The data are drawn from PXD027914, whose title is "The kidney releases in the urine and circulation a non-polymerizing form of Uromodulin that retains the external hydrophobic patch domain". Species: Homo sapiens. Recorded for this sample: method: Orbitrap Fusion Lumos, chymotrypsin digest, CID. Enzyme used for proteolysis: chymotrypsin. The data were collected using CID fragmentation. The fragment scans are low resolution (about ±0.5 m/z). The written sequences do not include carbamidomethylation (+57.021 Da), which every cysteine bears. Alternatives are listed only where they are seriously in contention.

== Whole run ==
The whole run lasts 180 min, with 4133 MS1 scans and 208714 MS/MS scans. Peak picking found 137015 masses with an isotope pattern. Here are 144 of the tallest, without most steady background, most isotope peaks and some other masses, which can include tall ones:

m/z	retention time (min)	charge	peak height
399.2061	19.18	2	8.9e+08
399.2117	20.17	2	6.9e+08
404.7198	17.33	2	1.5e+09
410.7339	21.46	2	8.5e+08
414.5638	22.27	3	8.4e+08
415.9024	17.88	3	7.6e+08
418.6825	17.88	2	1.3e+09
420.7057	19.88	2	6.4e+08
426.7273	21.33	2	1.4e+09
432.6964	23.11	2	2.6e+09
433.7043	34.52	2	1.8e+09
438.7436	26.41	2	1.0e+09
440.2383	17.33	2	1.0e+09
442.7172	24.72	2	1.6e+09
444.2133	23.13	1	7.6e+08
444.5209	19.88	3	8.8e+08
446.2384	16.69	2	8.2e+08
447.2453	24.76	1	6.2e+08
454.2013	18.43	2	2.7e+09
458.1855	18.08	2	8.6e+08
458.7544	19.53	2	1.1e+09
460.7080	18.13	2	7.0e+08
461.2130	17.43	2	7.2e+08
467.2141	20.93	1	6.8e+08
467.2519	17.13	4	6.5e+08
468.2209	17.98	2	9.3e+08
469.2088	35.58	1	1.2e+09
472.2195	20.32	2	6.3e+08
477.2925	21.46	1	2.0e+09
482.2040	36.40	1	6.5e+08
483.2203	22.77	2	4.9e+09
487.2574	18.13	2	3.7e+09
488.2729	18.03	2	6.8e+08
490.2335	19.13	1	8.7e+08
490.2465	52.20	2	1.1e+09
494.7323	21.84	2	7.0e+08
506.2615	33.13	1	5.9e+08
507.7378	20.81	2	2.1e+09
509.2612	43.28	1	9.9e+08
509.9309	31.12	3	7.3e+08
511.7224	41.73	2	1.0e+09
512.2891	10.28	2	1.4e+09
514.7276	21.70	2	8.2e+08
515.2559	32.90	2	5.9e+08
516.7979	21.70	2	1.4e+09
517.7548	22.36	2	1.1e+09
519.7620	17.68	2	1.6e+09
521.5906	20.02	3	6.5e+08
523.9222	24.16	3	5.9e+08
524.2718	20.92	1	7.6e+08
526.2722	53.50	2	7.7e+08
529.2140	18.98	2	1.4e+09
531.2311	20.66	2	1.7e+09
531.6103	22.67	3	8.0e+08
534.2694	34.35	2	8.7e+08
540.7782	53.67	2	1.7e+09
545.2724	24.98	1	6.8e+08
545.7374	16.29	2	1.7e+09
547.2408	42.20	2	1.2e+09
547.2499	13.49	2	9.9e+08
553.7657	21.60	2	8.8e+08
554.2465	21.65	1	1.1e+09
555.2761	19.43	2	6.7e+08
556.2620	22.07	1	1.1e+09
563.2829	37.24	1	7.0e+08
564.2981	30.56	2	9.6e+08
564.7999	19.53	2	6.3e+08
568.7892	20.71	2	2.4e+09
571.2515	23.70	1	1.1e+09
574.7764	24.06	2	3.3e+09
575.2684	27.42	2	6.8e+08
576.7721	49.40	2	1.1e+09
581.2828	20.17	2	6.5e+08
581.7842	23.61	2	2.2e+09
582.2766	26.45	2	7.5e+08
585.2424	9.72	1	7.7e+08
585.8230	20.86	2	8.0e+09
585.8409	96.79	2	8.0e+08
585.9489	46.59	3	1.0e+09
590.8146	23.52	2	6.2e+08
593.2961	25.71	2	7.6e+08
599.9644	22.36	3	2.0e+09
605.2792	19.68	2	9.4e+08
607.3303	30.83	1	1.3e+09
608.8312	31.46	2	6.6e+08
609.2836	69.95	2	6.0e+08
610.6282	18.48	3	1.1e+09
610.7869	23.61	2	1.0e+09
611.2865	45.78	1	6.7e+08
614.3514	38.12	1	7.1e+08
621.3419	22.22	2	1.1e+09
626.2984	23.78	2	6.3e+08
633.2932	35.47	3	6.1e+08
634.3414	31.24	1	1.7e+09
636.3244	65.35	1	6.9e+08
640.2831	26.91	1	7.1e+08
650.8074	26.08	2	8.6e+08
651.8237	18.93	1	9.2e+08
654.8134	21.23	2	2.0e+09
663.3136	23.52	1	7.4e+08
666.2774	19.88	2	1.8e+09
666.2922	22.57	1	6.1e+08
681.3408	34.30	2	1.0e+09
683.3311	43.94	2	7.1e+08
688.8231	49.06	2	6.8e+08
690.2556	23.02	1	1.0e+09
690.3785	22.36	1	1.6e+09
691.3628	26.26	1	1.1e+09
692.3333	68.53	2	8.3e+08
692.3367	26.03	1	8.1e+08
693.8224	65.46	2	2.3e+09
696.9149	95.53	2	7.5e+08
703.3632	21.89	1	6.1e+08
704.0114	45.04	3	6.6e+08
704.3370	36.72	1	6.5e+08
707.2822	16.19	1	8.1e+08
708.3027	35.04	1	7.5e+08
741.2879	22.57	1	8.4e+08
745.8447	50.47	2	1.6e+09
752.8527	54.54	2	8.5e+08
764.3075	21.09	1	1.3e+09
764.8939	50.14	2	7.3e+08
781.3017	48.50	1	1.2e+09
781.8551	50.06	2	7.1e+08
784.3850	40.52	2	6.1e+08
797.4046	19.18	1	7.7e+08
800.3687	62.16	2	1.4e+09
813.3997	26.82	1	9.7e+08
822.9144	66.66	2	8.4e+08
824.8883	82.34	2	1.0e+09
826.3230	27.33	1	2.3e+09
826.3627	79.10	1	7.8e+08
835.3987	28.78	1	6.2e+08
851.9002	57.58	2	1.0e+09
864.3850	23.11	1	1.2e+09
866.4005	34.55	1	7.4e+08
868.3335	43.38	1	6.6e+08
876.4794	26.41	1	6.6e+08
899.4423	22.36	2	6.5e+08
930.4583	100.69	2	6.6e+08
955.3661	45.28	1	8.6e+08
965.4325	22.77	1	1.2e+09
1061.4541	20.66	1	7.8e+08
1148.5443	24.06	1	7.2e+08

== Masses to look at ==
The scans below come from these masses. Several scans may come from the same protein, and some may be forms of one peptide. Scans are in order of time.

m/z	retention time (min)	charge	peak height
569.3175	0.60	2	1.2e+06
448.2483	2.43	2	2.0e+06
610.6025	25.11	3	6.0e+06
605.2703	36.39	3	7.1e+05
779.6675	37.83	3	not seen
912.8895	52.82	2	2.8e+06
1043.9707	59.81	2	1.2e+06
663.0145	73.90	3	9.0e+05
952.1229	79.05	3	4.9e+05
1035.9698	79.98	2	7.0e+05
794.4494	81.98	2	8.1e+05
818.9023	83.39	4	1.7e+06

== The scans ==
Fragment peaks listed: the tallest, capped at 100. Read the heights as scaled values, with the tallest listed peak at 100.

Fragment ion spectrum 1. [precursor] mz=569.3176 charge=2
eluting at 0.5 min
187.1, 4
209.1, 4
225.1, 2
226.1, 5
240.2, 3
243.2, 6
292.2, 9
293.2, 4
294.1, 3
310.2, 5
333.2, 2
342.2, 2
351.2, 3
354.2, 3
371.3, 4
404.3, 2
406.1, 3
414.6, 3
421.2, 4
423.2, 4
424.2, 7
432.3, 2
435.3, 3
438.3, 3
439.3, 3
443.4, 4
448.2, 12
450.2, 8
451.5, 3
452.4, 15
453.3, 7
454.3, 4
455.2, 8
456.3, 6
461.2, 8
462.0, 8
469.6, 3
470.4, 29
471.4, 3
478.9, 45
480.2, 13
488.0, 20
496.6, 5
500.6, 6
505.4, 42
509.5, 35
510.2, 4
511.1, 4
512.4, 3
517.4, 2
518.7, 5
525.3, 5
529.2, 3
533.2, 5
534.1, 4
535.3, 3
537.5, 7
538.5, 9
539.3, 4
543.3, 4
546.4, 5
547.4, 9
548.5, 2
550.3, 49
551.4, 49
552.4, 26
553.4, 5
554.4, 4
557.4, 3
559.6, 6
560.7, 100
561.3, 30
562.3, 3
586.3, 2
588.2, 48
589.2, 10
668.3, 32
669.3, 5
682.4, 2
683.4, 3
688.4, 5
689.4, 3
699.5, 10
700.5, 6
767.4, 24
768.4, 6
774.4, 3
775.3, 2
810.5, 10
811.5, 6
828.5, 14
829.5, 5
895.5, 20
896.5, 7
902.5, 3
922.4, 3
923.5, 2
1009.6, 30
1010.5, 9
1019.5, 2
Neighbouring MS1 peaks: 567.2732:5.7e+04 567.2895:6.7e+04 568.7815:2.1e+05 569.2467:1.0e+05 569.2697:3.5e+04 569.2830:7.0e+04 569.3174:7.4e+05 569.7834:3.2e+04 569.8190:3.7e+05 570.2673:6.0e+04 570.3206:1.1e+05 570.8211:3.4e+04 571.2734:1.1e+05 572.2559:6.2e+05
Peak labels:
| m/z | ion |
|---|---|
| 310.2 | y2 |
| 668.3 | y5 |
| 767.4 | y6 |
| 895.5 | y7 |
| 448.2 | y7++ |
| 1009.6 | y8 |
| 505.4 | y8++ |
| 243.2 | b2 |
| 371.3 | b3 |
| 470.4 | b4 |
| 699.5 | b6 |
| 828.5 | b7 |
| 478.9 | b8++ |
| 292.2 | y2-H2O |
| 421.2 | y3-H2O |
| 550.3 | y4-NH3 |
| 225.1 | b2-H2O |
| 226.1 | b2-NH3 |
| 354.2 | b3-NH3 |
| 452.4 | b4-H2O |
| 682.4 | b6-NH3 |
| 810.5 | b7-H2O |
| 560.7 | parent-H2O++ |
| 471.4 | b4 isotope |
| 669.3 | y5 isotope |
| 700.5 | b6 isotope |
| 768.4 | y6 isotope |
| 829.5 | b7 isotope |
| 896.5 | y7 isotope |
| 1010.5 | y8 isotope |
Leading candidate: KNKVTKEQY
Probability correct: 99%
Lower-ranked matches: none in contention

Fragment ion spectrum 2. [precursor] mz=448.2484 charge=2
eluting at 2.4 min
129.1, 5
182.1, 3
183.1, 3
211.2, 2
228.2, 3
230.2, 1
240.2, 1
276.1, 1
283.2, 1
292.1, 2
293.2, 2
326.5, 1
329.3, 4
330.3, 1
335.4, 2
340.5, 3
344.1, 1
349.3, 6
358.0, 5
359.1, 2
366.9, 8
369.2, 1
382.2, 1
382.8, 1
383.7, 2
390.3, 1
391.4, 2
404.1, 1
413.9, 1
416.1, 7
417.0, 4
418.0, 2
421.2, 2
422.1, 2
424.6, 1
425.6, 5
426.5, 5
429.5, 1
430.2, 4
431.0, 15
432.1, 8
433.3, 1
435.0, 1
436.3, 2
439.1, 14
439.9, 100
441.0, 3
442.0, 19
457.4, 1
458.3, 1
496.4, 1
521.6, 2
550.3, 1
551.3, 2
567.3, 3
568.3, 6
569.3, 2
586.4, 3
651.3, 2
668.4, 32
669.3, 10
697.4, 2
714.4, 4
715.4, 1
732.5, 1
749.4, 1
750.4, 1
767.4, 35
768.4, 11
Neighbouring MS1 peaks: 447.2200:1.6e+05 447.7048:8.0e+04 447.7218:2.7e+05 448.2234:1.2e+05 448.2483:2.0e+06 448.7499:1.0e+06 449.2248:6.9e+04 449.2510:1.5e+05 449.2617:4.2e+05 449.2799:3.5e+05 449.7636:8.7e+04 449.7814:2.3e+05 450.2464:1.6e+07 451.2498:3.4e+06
Relative to scan 1, this peptide measures about 242.14 Da lighter. Shared peaks include that scan's y5 and y6. Moved by the same mass: scan 1's b4 to 228.2 (b2 here), b7 to 586.4 (b5 here).
Peak labels:
| m/z | ion |
|---|---|
| 182.1 | y1 |
| 439.1 | y3 |
| 567.3 | y4 |
| 668.4 | y5 |
| 767.4 | y6 |
| 228.2 | b2 |
| 329.3 | b3 |
| 586.4 | b5 |
| 714.4 | b6 |
| 293.2 | y2-NH3 |
| 422.1 | y3-NH3 |
| 211.2 | b2-NH3 |
| 568.3 | b5-H2O |
| 697.4 | b6-NH3 |
| 669.3 | y5 isotope |
| 715.4 | b6 isotope |
| 768.4 | y6 isotope |
Leading candidate: KVTKEQY
Probability correct: 99%
Lower-ranked matches: none in contention

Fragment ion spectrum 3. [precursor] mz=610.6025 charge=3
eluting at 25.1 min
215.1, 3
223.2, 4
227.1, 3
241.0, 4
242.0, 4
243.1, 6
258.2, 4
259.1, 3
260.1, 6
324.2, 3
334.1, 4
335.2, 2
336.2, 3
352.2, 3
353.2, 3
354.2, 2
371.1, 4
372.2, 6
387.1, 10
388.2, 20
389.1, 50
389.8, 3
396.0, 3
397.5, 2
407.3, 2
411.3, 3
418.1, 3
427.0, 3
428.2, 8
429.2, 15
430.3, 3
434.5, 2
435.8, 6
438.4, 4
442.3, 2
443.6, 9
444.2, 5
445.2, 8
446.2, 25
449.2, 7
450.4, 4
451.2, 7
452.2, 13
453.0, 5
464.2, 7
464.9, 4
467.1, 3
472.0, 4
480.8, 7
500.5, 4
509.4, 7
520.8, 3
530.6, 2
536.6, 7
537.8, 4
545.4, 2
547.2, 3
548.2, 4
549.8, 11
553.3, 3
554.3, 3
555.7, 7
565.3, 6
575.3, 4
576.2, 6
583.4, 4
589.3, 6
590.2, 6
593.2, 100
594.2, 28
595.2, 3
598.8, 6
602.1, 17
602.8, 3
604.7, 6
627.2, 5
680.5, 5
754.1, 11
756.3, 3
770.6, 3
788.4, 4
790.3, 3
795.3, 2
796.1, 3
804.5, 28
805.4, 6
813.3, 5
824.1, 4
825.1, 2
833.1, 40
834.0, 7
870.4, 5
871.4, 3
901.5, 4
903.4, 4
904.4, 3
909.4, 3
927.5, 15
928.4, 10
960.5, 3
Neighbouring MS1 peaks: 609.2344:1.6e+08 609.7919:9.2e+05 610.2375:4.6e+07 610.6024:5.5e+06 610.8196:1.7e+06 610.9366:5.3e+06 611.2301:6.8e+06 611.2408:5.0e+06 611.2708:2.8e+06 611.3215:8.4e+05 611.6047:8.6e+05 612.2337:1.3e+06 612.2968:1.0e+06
Peak labels:
| m/z | ion |
|---|---|
| 223.2 | y2 |
| 324.2 | y3 |
| 627.2 | y5 |
| 756.3 | y6 |
| 813.3 | y7 |
| 870.4 | y8 |
| 927.5 | y9 |
| 547.2 | b5 |
| 790.3 | b7 |
| 903.4 | b8 |
| 452.2 | b8++ |
| 960.5 | b9 |
| 602.1 | b12++ |
| 754.1 | b14++ |
| 804.5 | b15++ |
| 833.1 | b16++ |
| 593.2 | b12-H2O++ |
| 443.6 | b8-H2O++ or b8-NH3++ |
| 871.4 | y8 isotope |
| 904.4 | b8 isotope |
| 928.4 | y9 isotope |
Leading candidate: GGREM(+15.99)QDLGGGERM(+15.99)TGF
Probability correct: 99%
Lower-ranked matches: none in contention

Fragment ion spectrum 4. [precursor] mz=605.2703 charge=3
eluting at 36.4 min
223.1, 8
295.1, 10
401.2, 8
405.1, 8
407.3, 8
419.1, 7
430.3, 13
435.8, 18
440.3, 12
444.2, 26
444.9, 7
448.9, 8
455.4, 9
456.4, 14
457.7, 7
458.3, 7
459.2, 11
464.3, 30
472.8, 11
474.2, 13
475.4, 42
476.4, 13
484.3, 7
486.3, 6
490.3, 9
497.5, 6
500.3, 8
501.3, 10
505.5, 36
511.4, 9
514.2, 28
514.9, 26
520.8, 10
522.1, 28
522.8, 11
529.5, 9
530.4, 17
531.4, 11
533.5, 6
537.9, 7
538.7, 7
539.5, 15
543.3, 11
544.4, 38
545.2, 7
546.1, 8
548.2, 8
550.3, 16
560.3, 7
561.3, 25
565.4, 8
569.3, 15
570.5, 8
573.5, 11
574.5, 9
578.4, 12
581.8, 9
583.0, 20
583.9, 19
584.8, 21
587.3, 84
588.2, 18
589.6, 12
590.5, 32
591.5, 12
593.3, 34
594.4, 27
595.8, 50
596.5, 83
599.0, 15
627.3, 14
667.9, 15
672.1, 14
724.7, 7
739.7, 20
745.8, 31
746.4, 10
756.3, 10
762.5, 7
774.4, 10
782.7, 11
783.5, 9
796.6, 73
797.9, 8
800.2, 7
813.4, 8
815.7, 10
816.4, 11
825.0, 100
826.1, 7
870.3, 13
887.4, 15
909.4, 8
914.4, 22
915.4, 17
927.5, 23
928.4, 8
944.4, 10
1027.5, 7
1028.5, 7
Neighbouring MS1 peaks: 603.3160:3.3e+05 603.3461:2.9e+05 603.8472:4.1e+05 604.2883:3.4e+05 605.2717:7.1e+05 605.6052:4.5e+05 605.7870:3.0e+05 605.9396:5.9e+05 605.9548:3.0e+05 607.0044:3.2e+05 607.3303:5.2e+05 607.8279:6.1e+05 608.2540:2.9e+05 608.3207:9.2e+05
Against scan 3, the neutral mass is about 16.00 Da lighter. Shared peaks include scan 3's y2, y5, y6, y7, y8 and y9. Moved by the same mass, divided by the ion's charge: scan 3's b7 to 774.4, b8 to 887.4, b8++ to 444.2, b9 to 944.4, b14++ to 745.8.
Peak labels:
| m/z | ion |
|---|---|
| 223.1 | y2 |
| 627.3 | y5 |
| 756.3 | y6 |
| 813.4 | y7 |
| 870.3 | y8 |
| 927.5 | y9 |
| 464.3 | y9++ |
| 578.4 | y11++ |
| 774.4 | b7 |
| 887.4 | b8 |
| 444.2 | b8++ |
| 944.4 | b9 |
| 472.8 | b9++ |
| 501.3 | b10++ |
| 745.8 | b14++ |
| 796.6 | b15++ |
| 825.0 | b16++ |
| 514.2 | b5-NH3 |
| 520.8 | y10++ or b11-H2O++ |
| 928.4 | y9 isotope |
Leading candidate: GGREMQDLGGGERM(+15.99)TGF
Probability correct: 99%
Lower-ranked matches: none in contention

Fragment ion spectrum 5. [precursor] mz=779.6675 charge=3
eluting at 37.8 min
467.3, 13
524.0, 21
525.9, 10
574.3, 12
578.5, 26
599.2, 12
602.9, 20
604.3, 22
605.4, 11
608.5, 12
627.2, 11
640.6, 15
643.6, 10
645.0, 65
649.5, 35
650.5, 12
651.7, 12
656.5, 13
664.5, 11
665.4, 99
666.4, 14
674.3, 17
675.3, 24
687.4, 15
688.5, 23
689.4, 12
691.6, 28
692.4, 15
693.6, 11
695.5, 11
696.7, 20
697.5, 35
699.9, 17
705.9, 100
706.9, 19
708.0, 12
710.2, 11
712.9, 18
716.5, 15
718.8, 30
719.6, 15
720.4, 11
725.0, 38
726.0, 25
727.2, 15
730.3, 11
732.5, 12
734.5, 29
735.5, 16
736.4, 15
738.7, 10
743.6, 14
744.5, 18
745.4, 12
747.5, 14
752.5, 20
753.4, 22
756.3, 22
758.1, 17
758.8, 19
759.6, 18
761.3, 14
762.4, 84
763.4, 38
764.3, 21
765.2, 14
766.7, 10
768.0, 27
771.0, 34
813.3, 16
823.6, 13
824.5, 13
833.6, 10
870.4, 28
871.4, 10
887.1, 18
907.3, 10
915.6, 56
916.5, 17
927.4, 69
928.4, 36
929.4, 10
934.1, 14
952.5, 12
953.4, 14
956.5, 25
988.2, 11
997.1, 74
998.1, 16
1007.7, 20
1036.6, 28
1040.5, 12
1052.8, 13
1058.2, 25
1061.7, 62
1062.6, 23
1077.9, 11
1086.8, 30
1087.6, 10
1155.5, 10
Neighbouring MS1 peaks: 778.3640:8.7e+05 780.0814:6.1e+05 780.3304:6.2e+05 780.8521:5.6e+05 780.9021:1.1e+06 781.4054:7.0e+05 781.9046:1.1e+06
Relative to scan 3, this peptide measures about 507.20 Da heavier. The peaks in common include that scan's y5, y6, y7, y8 and y9. Moved by the same mass, divided by the ion's charge: that scan's b14++ to 1007.7 (b18++ here), b15++ to 1058.2 (b19++ here), b16++ to 1086.8 (b20++ here).
Peak labels:
| m/z | ion |
|---|---|
| 627.2 | y5 |
| 756.3 | y6 |
| 813.3 | y7 |
| 870.4 | y8 |
| 927.4 | y9 |
| 1040.5 | y10 |
| 1155.5 | y11 |
| 578.5 | y11++ |
| 887.1 | y16++ |
| 915.6 | y17++ |
| 997.1 | y18++ |
| 665.4 | y18+++ |
| 1061.7 | y19++ |
| 649.5 | b11++ |
| 734.5 | b13++ |
| 934.1 | b17++ |
| 1007.7 | b18++ |
| 1058.2 | b19++ |
| 1086.8 | b20++ |
| 725.0 | b20+++ |
| 705.9 | b12++ or b19+++ |
| 871.4 | y8 isotope |
| 928.4 | y9 isotope |
Leading candidate: TNEYGGREM(+15.99)QDLGGGERM(+15.99)TGF
Probability correct: 99%
Lower-ranked matches: none in contention

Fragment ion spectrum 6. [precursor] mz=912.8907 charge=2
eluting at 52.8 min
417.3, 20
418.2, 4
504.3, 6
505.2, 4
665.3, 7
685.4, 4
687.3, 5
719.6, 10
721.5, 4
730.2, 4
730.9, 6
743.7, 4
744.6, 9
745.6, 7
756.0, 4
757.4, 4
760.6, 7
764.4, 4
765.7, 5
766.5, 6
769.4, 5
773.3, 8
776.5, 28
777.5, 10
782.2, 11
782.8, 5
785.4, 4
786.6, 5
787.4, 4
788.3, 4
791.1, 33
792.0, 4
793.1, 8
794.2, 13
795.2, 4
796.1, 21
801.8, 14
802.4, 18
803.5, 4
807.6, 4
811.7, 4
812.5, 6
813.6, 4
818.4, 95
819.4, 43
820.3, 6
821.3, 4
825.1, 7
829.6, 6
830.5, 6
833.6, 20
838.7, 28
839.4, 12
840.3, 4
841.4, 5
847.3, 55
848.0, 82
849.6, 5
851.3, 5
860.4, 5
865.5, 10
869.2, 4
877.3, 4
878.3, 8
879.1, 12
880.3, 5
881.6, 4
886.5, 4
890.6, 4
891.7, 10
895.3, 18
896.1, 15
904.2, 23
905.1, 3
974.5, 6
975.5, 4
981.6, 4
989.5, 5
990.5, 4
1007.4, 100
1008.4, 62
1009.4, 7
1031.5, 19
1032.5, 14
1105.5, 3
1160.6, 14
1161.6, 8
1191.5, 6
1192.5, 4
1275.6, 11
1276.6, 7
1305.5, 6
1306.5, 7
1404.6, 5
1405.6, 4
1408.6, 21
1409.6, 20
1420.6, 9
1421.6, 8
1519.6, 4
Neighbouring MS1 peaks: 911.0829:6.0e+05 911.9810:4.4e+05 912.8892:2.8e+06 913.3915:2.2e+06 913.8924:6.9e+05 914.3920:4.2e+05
Peak labels:
| m/z | ion |
|---|---|
| 818.4 | y7 |
| 974.5 | y8 |
| 1031.5 | y9 |
| 1160.6 | y10 |
| 1275.6 | y11 |
| 1404.6 | y12 |
| 1519.6 | y13 |
| 796.1 | y14++ |
| 665.3 | b6 |
| 794.2 | b7 |
| 851.3 | b8 |
| 1007.4 | b9 |
| 1191.5 | b11 |
| 1305.5 | b12 |
| 1420.6 | b13 |
| 791.1 | b14++ |
| 847.3 | b15++ |
| 989.5 | b9-H2O |
| 904.2 | parent-H2O++ |
| 795.2 | b7 isotope |
| 819.4 | y7 isotope |
| 975.5 | y8 isotope |
| 1008.4 | b9 isotope |
| 1032.5 | y9 isotope |
| 1161.6 | y10 isotope |
| 1192.5 | b11 isotope |
| 1276.6 | y11 isotope |
| 1405.6 | y12 isotope |
| 1421.6 | b13 isotope |
Leading candidate: AYADEDEGRPSNDCLL
Probability correct: 99%
Lower-ranked matches: none in contention

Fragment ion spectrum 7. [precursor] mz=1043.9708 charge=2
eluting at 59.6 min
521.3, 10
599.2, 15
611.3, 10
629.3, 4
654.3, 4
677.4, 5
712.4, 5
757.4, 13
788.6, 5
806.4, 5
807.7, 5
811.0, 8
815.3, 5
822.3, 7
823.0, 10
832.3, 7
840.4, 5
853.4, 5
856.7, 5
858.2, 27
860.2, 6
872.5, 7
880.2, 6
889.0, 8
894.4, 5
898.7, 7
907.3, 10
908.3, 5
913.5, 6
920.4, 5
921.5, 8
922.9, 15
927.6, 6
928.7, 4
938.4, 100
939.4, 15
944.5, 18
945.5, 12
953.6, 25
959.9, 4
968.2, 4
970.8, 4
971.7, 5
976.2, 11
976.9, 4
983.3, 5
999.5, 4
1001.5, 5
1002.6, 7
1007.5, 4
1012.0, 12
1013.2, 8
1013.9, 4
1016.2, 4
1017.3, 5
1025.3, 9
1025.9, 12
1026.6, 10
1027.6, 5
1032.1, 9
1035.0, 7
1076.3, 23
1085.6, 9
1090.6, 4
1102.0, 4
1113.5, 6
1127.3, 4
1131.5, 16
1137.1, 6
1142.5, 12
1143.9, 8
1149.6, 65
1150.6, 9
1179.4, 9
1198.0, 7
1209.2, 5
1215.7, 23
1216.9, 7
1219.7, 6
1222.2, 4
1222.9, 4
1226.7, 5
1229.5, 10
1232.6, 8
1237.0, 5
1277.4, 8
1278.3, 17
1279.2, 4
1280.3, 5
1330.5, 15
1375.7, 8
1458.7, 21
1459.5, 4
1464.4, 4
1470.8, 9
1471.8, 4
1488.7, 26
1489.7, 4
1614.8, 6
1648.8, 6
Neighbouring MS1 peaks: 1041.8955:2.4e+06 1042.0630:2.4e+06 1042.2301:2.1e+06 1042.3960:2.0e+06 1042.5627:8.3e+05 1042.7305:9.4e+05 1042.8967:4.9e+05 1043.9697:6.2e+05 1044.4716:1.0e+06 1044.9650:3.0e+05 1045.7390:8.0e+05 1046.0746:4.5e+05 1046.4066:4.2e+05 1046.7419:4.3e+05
Peak labels:
| m/z | ion |
|---|---|
| 599.2 | y4 |
| 712.4 | y5 |
| 938.4 | y7 |
| 1085.6 | y8 |
| 1142.5 | y9 |
| 1229.5 | y10 |
| 1330.5 | y11 |
| 1458.7 | y12 |
| 922.9 | y16++ |
| 629.3 | b6 |
| 757.4 | b7 |
| 945.5 | b9 |
| 1002.6 | b10 |
| 1149.6 | b11 |
| 1375.7 | b13 |
| 1488.7 | b14 |
| 1648.8 | b15 |
| 953.6 | b17++ |
| 920.4 | y7-H2O |
| 611.3 | b6-H2O |
| 840.4 | b8-H2O |
| 927.6 | b9-H2O |
| 1131.5 | b11-H2O |
| 1470.8 | b14-H2O |
| 1035.0 | parent-H2O++ |
| 928.7 | b9-H2O isotope |
| 939.4 | y7 isotope |
| 1150.6 | b11 isotope |
| 1459.5 | y12 isotope |
| 1489.7 | b14 isotope |
Leading candidate: ELTEGVKTSGM(+15.99)PEICQEY
Probability correct: 99%
Lower-ranked matches: none in contention

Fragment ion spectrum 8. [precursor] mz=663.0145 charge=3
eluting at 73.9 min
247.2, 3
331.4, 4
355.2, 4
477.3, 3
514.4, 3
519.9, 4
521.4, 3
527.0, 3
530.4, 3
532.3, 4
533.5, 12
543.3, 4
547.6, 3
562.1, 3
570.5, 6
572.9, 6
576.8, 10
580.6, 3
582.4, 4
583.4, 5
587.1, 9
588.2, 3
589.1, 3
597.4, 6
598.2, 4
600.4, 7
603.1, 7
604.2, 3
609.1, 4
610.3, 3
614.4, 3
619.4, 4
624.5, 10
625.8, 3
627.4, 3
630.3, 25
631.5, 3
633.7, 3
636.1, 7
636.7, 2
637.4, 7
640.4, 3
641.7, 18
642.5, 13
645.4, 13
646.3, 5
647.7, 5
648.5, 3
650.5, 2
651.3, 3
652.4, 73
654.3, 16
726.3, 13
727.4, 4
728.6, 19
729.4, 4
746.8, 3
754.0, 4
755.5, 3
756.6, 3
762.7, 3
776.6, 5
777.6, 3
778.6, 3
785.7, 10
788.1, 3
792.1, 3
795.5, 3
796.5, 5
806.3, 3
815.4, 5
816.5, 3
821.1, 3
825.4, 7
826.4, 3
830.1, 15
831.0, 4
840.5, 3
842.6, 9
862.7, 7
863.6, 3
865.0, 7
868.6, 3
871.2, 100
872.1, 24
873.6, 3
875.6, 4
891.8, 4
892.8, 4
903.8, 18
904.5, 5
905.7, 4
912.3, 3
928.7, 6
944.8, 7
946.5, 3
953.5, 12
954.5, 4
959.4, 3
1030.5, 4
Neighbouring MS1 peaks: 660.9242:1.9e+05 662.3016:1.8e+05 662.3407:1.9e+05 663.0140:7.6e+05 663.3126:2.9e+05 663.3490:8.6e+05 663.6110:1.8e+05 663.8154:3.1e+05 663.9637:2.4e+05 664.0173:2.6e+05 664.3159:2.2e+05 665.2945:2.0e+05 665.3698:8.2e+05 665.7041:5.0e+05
Peak labels:
| m/z | ion |
|---|---|
| 875.6 | y8 |
| 946.5 | y9 |
| 587.1 | y11++ |
| 728.6 | y14++ |
| 842.6 | y16++ |
| 871.2 | y17++ |
| 630.3 | y18+++ |
| 247.2 | b2 |
| 532.3 | b5 |
| 815.4 | b8 |
| 785.7 | y15++ or b15++ |
| 816.5 | b8 isotope |
Leading candidate: VM(+15.99)GNNPADLLAVDSRTGKL
Probability correct: 99%
Lower-ranked matches: none in contention

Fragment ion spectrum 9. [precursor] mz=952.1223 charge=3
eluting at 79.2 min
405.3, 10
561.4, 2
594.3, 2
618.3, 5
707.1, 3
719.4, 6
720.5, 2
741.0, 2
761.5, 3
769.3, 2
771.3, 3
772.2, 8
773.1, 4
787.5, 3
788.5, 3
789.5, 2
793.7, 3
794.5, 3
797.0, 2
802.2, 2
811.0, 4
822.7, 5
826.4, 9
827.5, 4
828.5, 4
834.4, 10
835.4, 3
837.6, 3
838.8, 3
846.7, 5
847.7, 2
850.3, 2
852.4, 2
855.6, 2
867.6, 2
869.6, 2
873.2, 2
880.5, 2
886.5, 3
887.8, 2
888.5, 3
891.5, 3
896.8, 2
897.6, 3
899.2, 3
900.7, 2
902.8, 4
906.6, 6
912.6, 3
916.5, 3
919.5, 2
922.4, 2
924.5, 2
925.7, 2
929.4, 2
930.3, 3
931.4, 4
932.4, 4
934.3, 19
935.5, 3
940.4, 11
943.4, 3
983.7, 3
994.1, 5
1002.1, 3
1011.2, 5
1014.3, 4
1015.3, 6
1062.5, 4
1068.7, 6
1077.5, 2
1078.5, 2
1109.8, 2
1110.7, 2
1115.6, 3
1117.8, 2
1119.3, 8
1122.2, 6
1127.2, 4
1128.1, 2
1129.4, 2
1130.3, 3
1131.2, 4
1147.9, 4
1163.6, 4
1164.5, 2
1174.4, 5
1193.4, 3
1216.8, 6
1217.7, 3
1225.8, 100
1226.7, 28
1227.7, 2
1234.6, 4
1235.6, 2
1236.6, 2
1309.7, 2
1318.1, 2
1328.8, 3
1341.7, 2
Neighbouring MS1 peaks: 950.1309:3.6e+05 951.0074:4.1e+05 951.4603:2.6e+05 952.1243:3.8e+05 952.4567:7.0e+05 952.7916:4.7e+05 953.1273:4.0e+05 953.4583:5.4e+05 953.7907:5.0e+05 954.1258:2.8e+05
Peak labels:
| m/z | ion |
|---|---|
| 405.3 | y4 |
| 561.4 | y5 |
| 618.3 | y6 |
| 719.4 | y7 |
| 834.4 | y8 |
| 1062.5 | y10 |
| 1163.6 | y11 |
| 1234.6 | y12 |
| 826.4 | y16++ |
| 940.4 | y18++ |
| 1225.8 | b24++ |
| 720.5 | y7 isotope |
| 835.4 | y8 isotope |
| 1164.5 | y11 isotope |
| 1235.6 | y12 isotope |
Leading candidate: VVTGNMGSNDKVGDFVATDLDTGRPSTT
Probability correct: 99%
Lower-ranked matches: none in contention

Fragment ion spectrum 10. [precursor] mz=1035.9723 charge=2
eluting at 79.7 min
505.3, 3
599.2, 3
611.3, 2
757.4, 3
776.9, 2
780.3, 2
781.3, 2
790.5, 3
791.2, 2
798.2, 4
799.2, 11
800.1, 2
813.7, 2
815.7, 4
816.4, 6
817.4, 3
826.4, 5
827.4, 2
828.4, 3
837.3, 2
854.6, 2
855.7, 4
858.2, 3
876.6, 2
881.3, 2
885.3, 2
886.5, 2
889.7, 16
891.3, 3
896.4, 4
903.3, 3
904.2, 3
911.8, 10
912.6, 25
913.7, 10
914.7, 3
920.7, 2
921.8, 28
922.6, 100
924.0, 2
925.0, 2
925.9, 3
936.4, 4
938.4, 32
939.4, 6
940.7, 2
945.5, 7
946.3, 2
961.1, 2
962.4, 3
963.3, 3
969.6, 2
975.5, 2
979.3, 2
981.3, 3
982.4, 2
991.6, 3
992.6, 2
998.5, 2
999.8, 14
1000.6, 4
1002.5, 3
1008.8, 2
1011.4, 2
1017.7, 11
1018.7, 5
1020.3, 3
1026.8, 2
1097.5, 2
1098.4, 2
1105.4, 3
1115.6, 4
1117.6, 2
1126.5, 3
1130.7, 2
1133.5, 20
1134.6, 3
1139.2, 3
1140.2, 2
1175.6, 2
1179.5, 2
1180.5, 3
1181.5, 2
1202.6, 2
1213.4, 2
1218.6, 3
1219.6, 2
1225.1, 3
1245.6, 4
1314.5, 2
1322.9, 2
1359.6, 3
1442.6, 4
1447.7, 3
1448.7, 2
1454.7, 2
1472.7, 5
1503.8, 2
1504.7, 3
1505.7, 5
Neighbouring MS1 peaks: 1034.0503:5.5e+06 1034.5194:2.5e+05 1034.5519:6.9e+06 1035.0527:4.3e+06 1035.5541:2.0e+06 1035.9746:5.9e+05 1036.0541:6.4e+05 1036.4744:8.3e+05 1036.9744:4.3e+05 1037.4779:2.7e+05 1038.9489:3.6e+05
Compared with scan 7, this peptide measures about 16.00 Da lighter. Recurring here: scan 7's b7, b9, b10, y4 and y7. Shifted by that mass: that scan's b11 to 1133.5, b13 to 1359.6, b14 to 1472.7, y9 to 1126.5, y11 to 1314.5.
Peak labels:
| m/z | ion |
|---|---|
| 599.2 | y4 |
| 938.4 | y7 |
| 1126.5 | y9 |
| 1314.5 | y11 |
| 1442.6 | y12 |
| 757.4 | b7 |
| 945.5 | b9 |
| 1002.5 | b10 |
| 1133.5 | b11 |
| 1359.6 | b13 |
| 1472.7 | b14 |
| 611.3 | b6-H2O |
| 1115.6 | b11-H2O |
| 1454.7 | b14-H2O |
| 939.4 | y7 isotope |
| 946.3 | b9 isotope |
| 1134.6 | b11 isotope |
Leading candidate: ELTEGVKTSGMPEICQEY
Probability correct: 99%
Lower-ranked matches: none in contention

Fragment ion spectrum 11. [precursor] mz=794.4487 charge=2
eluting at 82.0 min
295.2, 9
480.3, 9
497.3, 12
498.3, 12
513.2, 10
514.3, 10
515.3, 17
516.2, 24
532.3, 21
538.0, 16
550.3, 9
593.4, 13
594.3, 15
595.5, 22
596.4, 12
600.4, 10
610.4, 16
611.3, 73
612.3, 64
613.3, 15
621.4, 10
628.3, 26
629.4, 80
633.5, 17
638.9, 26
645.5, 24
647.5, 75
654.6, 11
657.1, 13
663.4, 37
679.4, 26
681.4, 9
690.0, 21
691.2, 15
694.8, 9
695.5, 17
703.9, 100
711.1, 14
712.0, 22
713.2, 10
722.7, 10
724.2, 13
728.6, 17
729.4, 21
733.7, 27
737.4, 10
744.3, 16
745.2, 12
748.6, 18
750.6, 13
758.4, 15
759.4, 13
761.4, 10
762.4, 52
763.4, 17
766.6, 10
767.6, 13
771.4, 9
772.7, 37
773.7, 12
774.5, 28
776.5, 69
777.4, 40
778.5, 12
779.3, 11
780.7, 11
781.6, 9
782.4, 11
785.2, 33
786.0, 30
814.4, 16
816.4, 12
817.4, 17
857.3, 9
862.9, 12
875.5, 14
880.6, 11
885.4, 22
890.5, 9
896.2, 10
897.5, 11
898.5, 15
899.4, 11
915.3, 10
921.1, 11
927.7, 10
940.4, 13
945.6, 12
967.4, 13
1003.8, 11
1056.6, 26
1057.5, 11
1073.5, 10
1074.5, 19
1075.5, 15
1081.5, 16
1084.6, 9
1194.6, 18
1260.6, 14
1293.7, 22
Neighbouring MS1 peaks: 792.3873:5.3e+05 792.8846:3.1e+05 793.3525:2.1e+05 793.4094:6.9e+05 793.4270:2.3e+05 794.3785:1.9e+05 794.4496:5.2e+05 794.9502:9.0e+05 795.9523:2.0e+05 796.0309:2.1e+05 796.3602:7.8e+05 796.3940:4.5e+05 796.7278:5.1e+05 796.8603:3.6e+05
Peak labels:
| m/z | ion |
|---|---|
| 295.2 | y2 |
| 774.5 | y7 |
| 1056.6 | y10 |
| 657.1 | y12++ |
| 532.3 | b4 |
| 629.4 | b5 |
| 814.4 | b7 |
| 885.4 | b8 |
| 1081.5 | b10 |
| 1194.6 | b11 |
| 1293.7 | b12 |
| 647.5 | b12++ |
| 703.9 | b13++ |
| 514.3 | b4-H2O |
| 515.3 | b4-NH3 |
| 611.3 | b5-H2O |
| 785.2 | parent-H2O++ |
| 1057.5 | y10 isotope |
Leading candidate: FQQKPGQAPVLVIY
Probability correct: 99%
Lower-ranked matches: none in contention

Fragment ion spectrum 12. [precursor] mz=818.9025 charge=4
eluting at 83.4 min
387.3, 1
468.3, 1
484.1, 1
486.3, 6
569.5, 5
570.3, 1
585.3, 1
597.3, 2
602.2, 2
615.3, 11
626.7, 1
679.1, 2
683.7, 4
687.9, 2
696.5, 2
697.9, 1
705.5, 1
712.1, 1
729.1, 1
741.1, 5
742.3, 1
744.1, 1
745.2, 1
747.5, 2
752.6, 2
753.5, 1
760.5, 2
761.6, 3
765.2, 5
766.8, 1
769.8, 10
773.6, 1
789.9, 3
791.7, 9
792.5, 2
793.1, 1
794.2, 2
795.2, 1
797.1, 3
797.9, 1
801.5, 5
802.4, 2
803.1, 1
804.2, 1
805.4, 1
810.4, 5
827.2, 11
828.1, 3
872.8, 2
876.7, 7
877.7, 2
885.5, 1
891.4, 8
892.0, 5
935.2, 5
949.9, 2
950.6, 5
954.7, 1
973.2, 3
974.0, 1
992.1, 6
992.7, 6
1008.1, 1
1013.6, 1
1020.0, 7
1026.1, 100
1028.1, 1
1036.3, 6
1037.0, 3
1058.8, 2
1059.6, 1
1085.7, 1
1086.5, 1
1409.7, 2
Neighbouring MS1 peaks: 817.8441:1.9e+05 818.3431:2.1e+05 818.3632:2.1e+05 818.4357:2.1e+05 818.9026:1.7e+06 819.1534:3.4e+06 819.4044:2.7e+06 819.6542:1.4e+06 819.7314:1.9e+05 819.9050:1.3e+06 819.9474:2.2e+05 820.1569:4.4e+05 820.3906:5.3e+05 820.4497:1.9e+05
Peak labels:
| m/z | ion |
|---|---|
| 569.5 | y10++ |
| 741.1 | y13++ |
| 791.7 | y14++ |
| 827.2 | y15++ |
| 876.7 | y16++ |
| 949.9 | y17++ |
| 891.4 | y25+++ |
| 992.1 | y28+++ |
| 761.6 | b15++ |
| 1409.7 | b28-H2O++ |
Leading candidate: VVTGNMGSNDKVGDFVATDLDTGRPSTTVRY
Probability correct: 99%
Lower-ranked matches: none in contention

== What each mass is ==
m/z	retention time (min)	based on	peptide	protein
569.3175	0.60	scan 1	KNKVTKEQY	DSG1, a contaminant
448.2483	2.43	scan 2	KVTKEQY	DSG1, a contaminant
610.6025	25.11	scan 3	GGREM(+15.99)QDLGGGERM(+15.99)TGF	DSG1, a contaminant
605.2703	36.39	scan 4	GGREMQDLGGGERM(+15.99)TGF	DSG1, a contaminant
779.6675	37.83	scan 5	TNEYGGREM(+15.99)QDLGGGERM(+15.99)TGF	DSG1, a contaminant
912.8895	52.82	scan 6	AYADEDEGRPSNDCLL	DSG1, a contaminant
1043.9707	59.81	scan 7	ELTEGVKTSGM(+15.99)PEICQEY	DSG1, a contaminant
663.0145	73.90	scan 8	VM(+15.99)GNNPADLLAVDSRTGKL	DSG1, a contaminant
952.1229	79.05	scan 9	VVTGNMGSNDKVGDFVATDLDTGRPSTT	DSG1, a contaminant
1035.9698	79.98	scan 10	ELTEGVKTSGMPEICQEY	DSG1, a contaminant
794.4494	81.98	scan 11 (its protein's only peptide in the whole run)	FQQKPGQAPVLVIY	IGLV3-27 (rests on one peptide)
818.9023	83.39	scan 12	VVTGNMGSNDKVGDFVATDLDTGRPSTTVRY	DSG1, a contaminant

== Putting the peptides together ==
- Scans 1, 2, 3, 4, 5, 6, 7, 8, 9, 10 and 12: 9 peptides of Desmoglein-1 (DSG1, Q02413), a common contaminant. These scans cover residues 393-442, 445-453, 634-672 and 704-719 of its 1049 residues.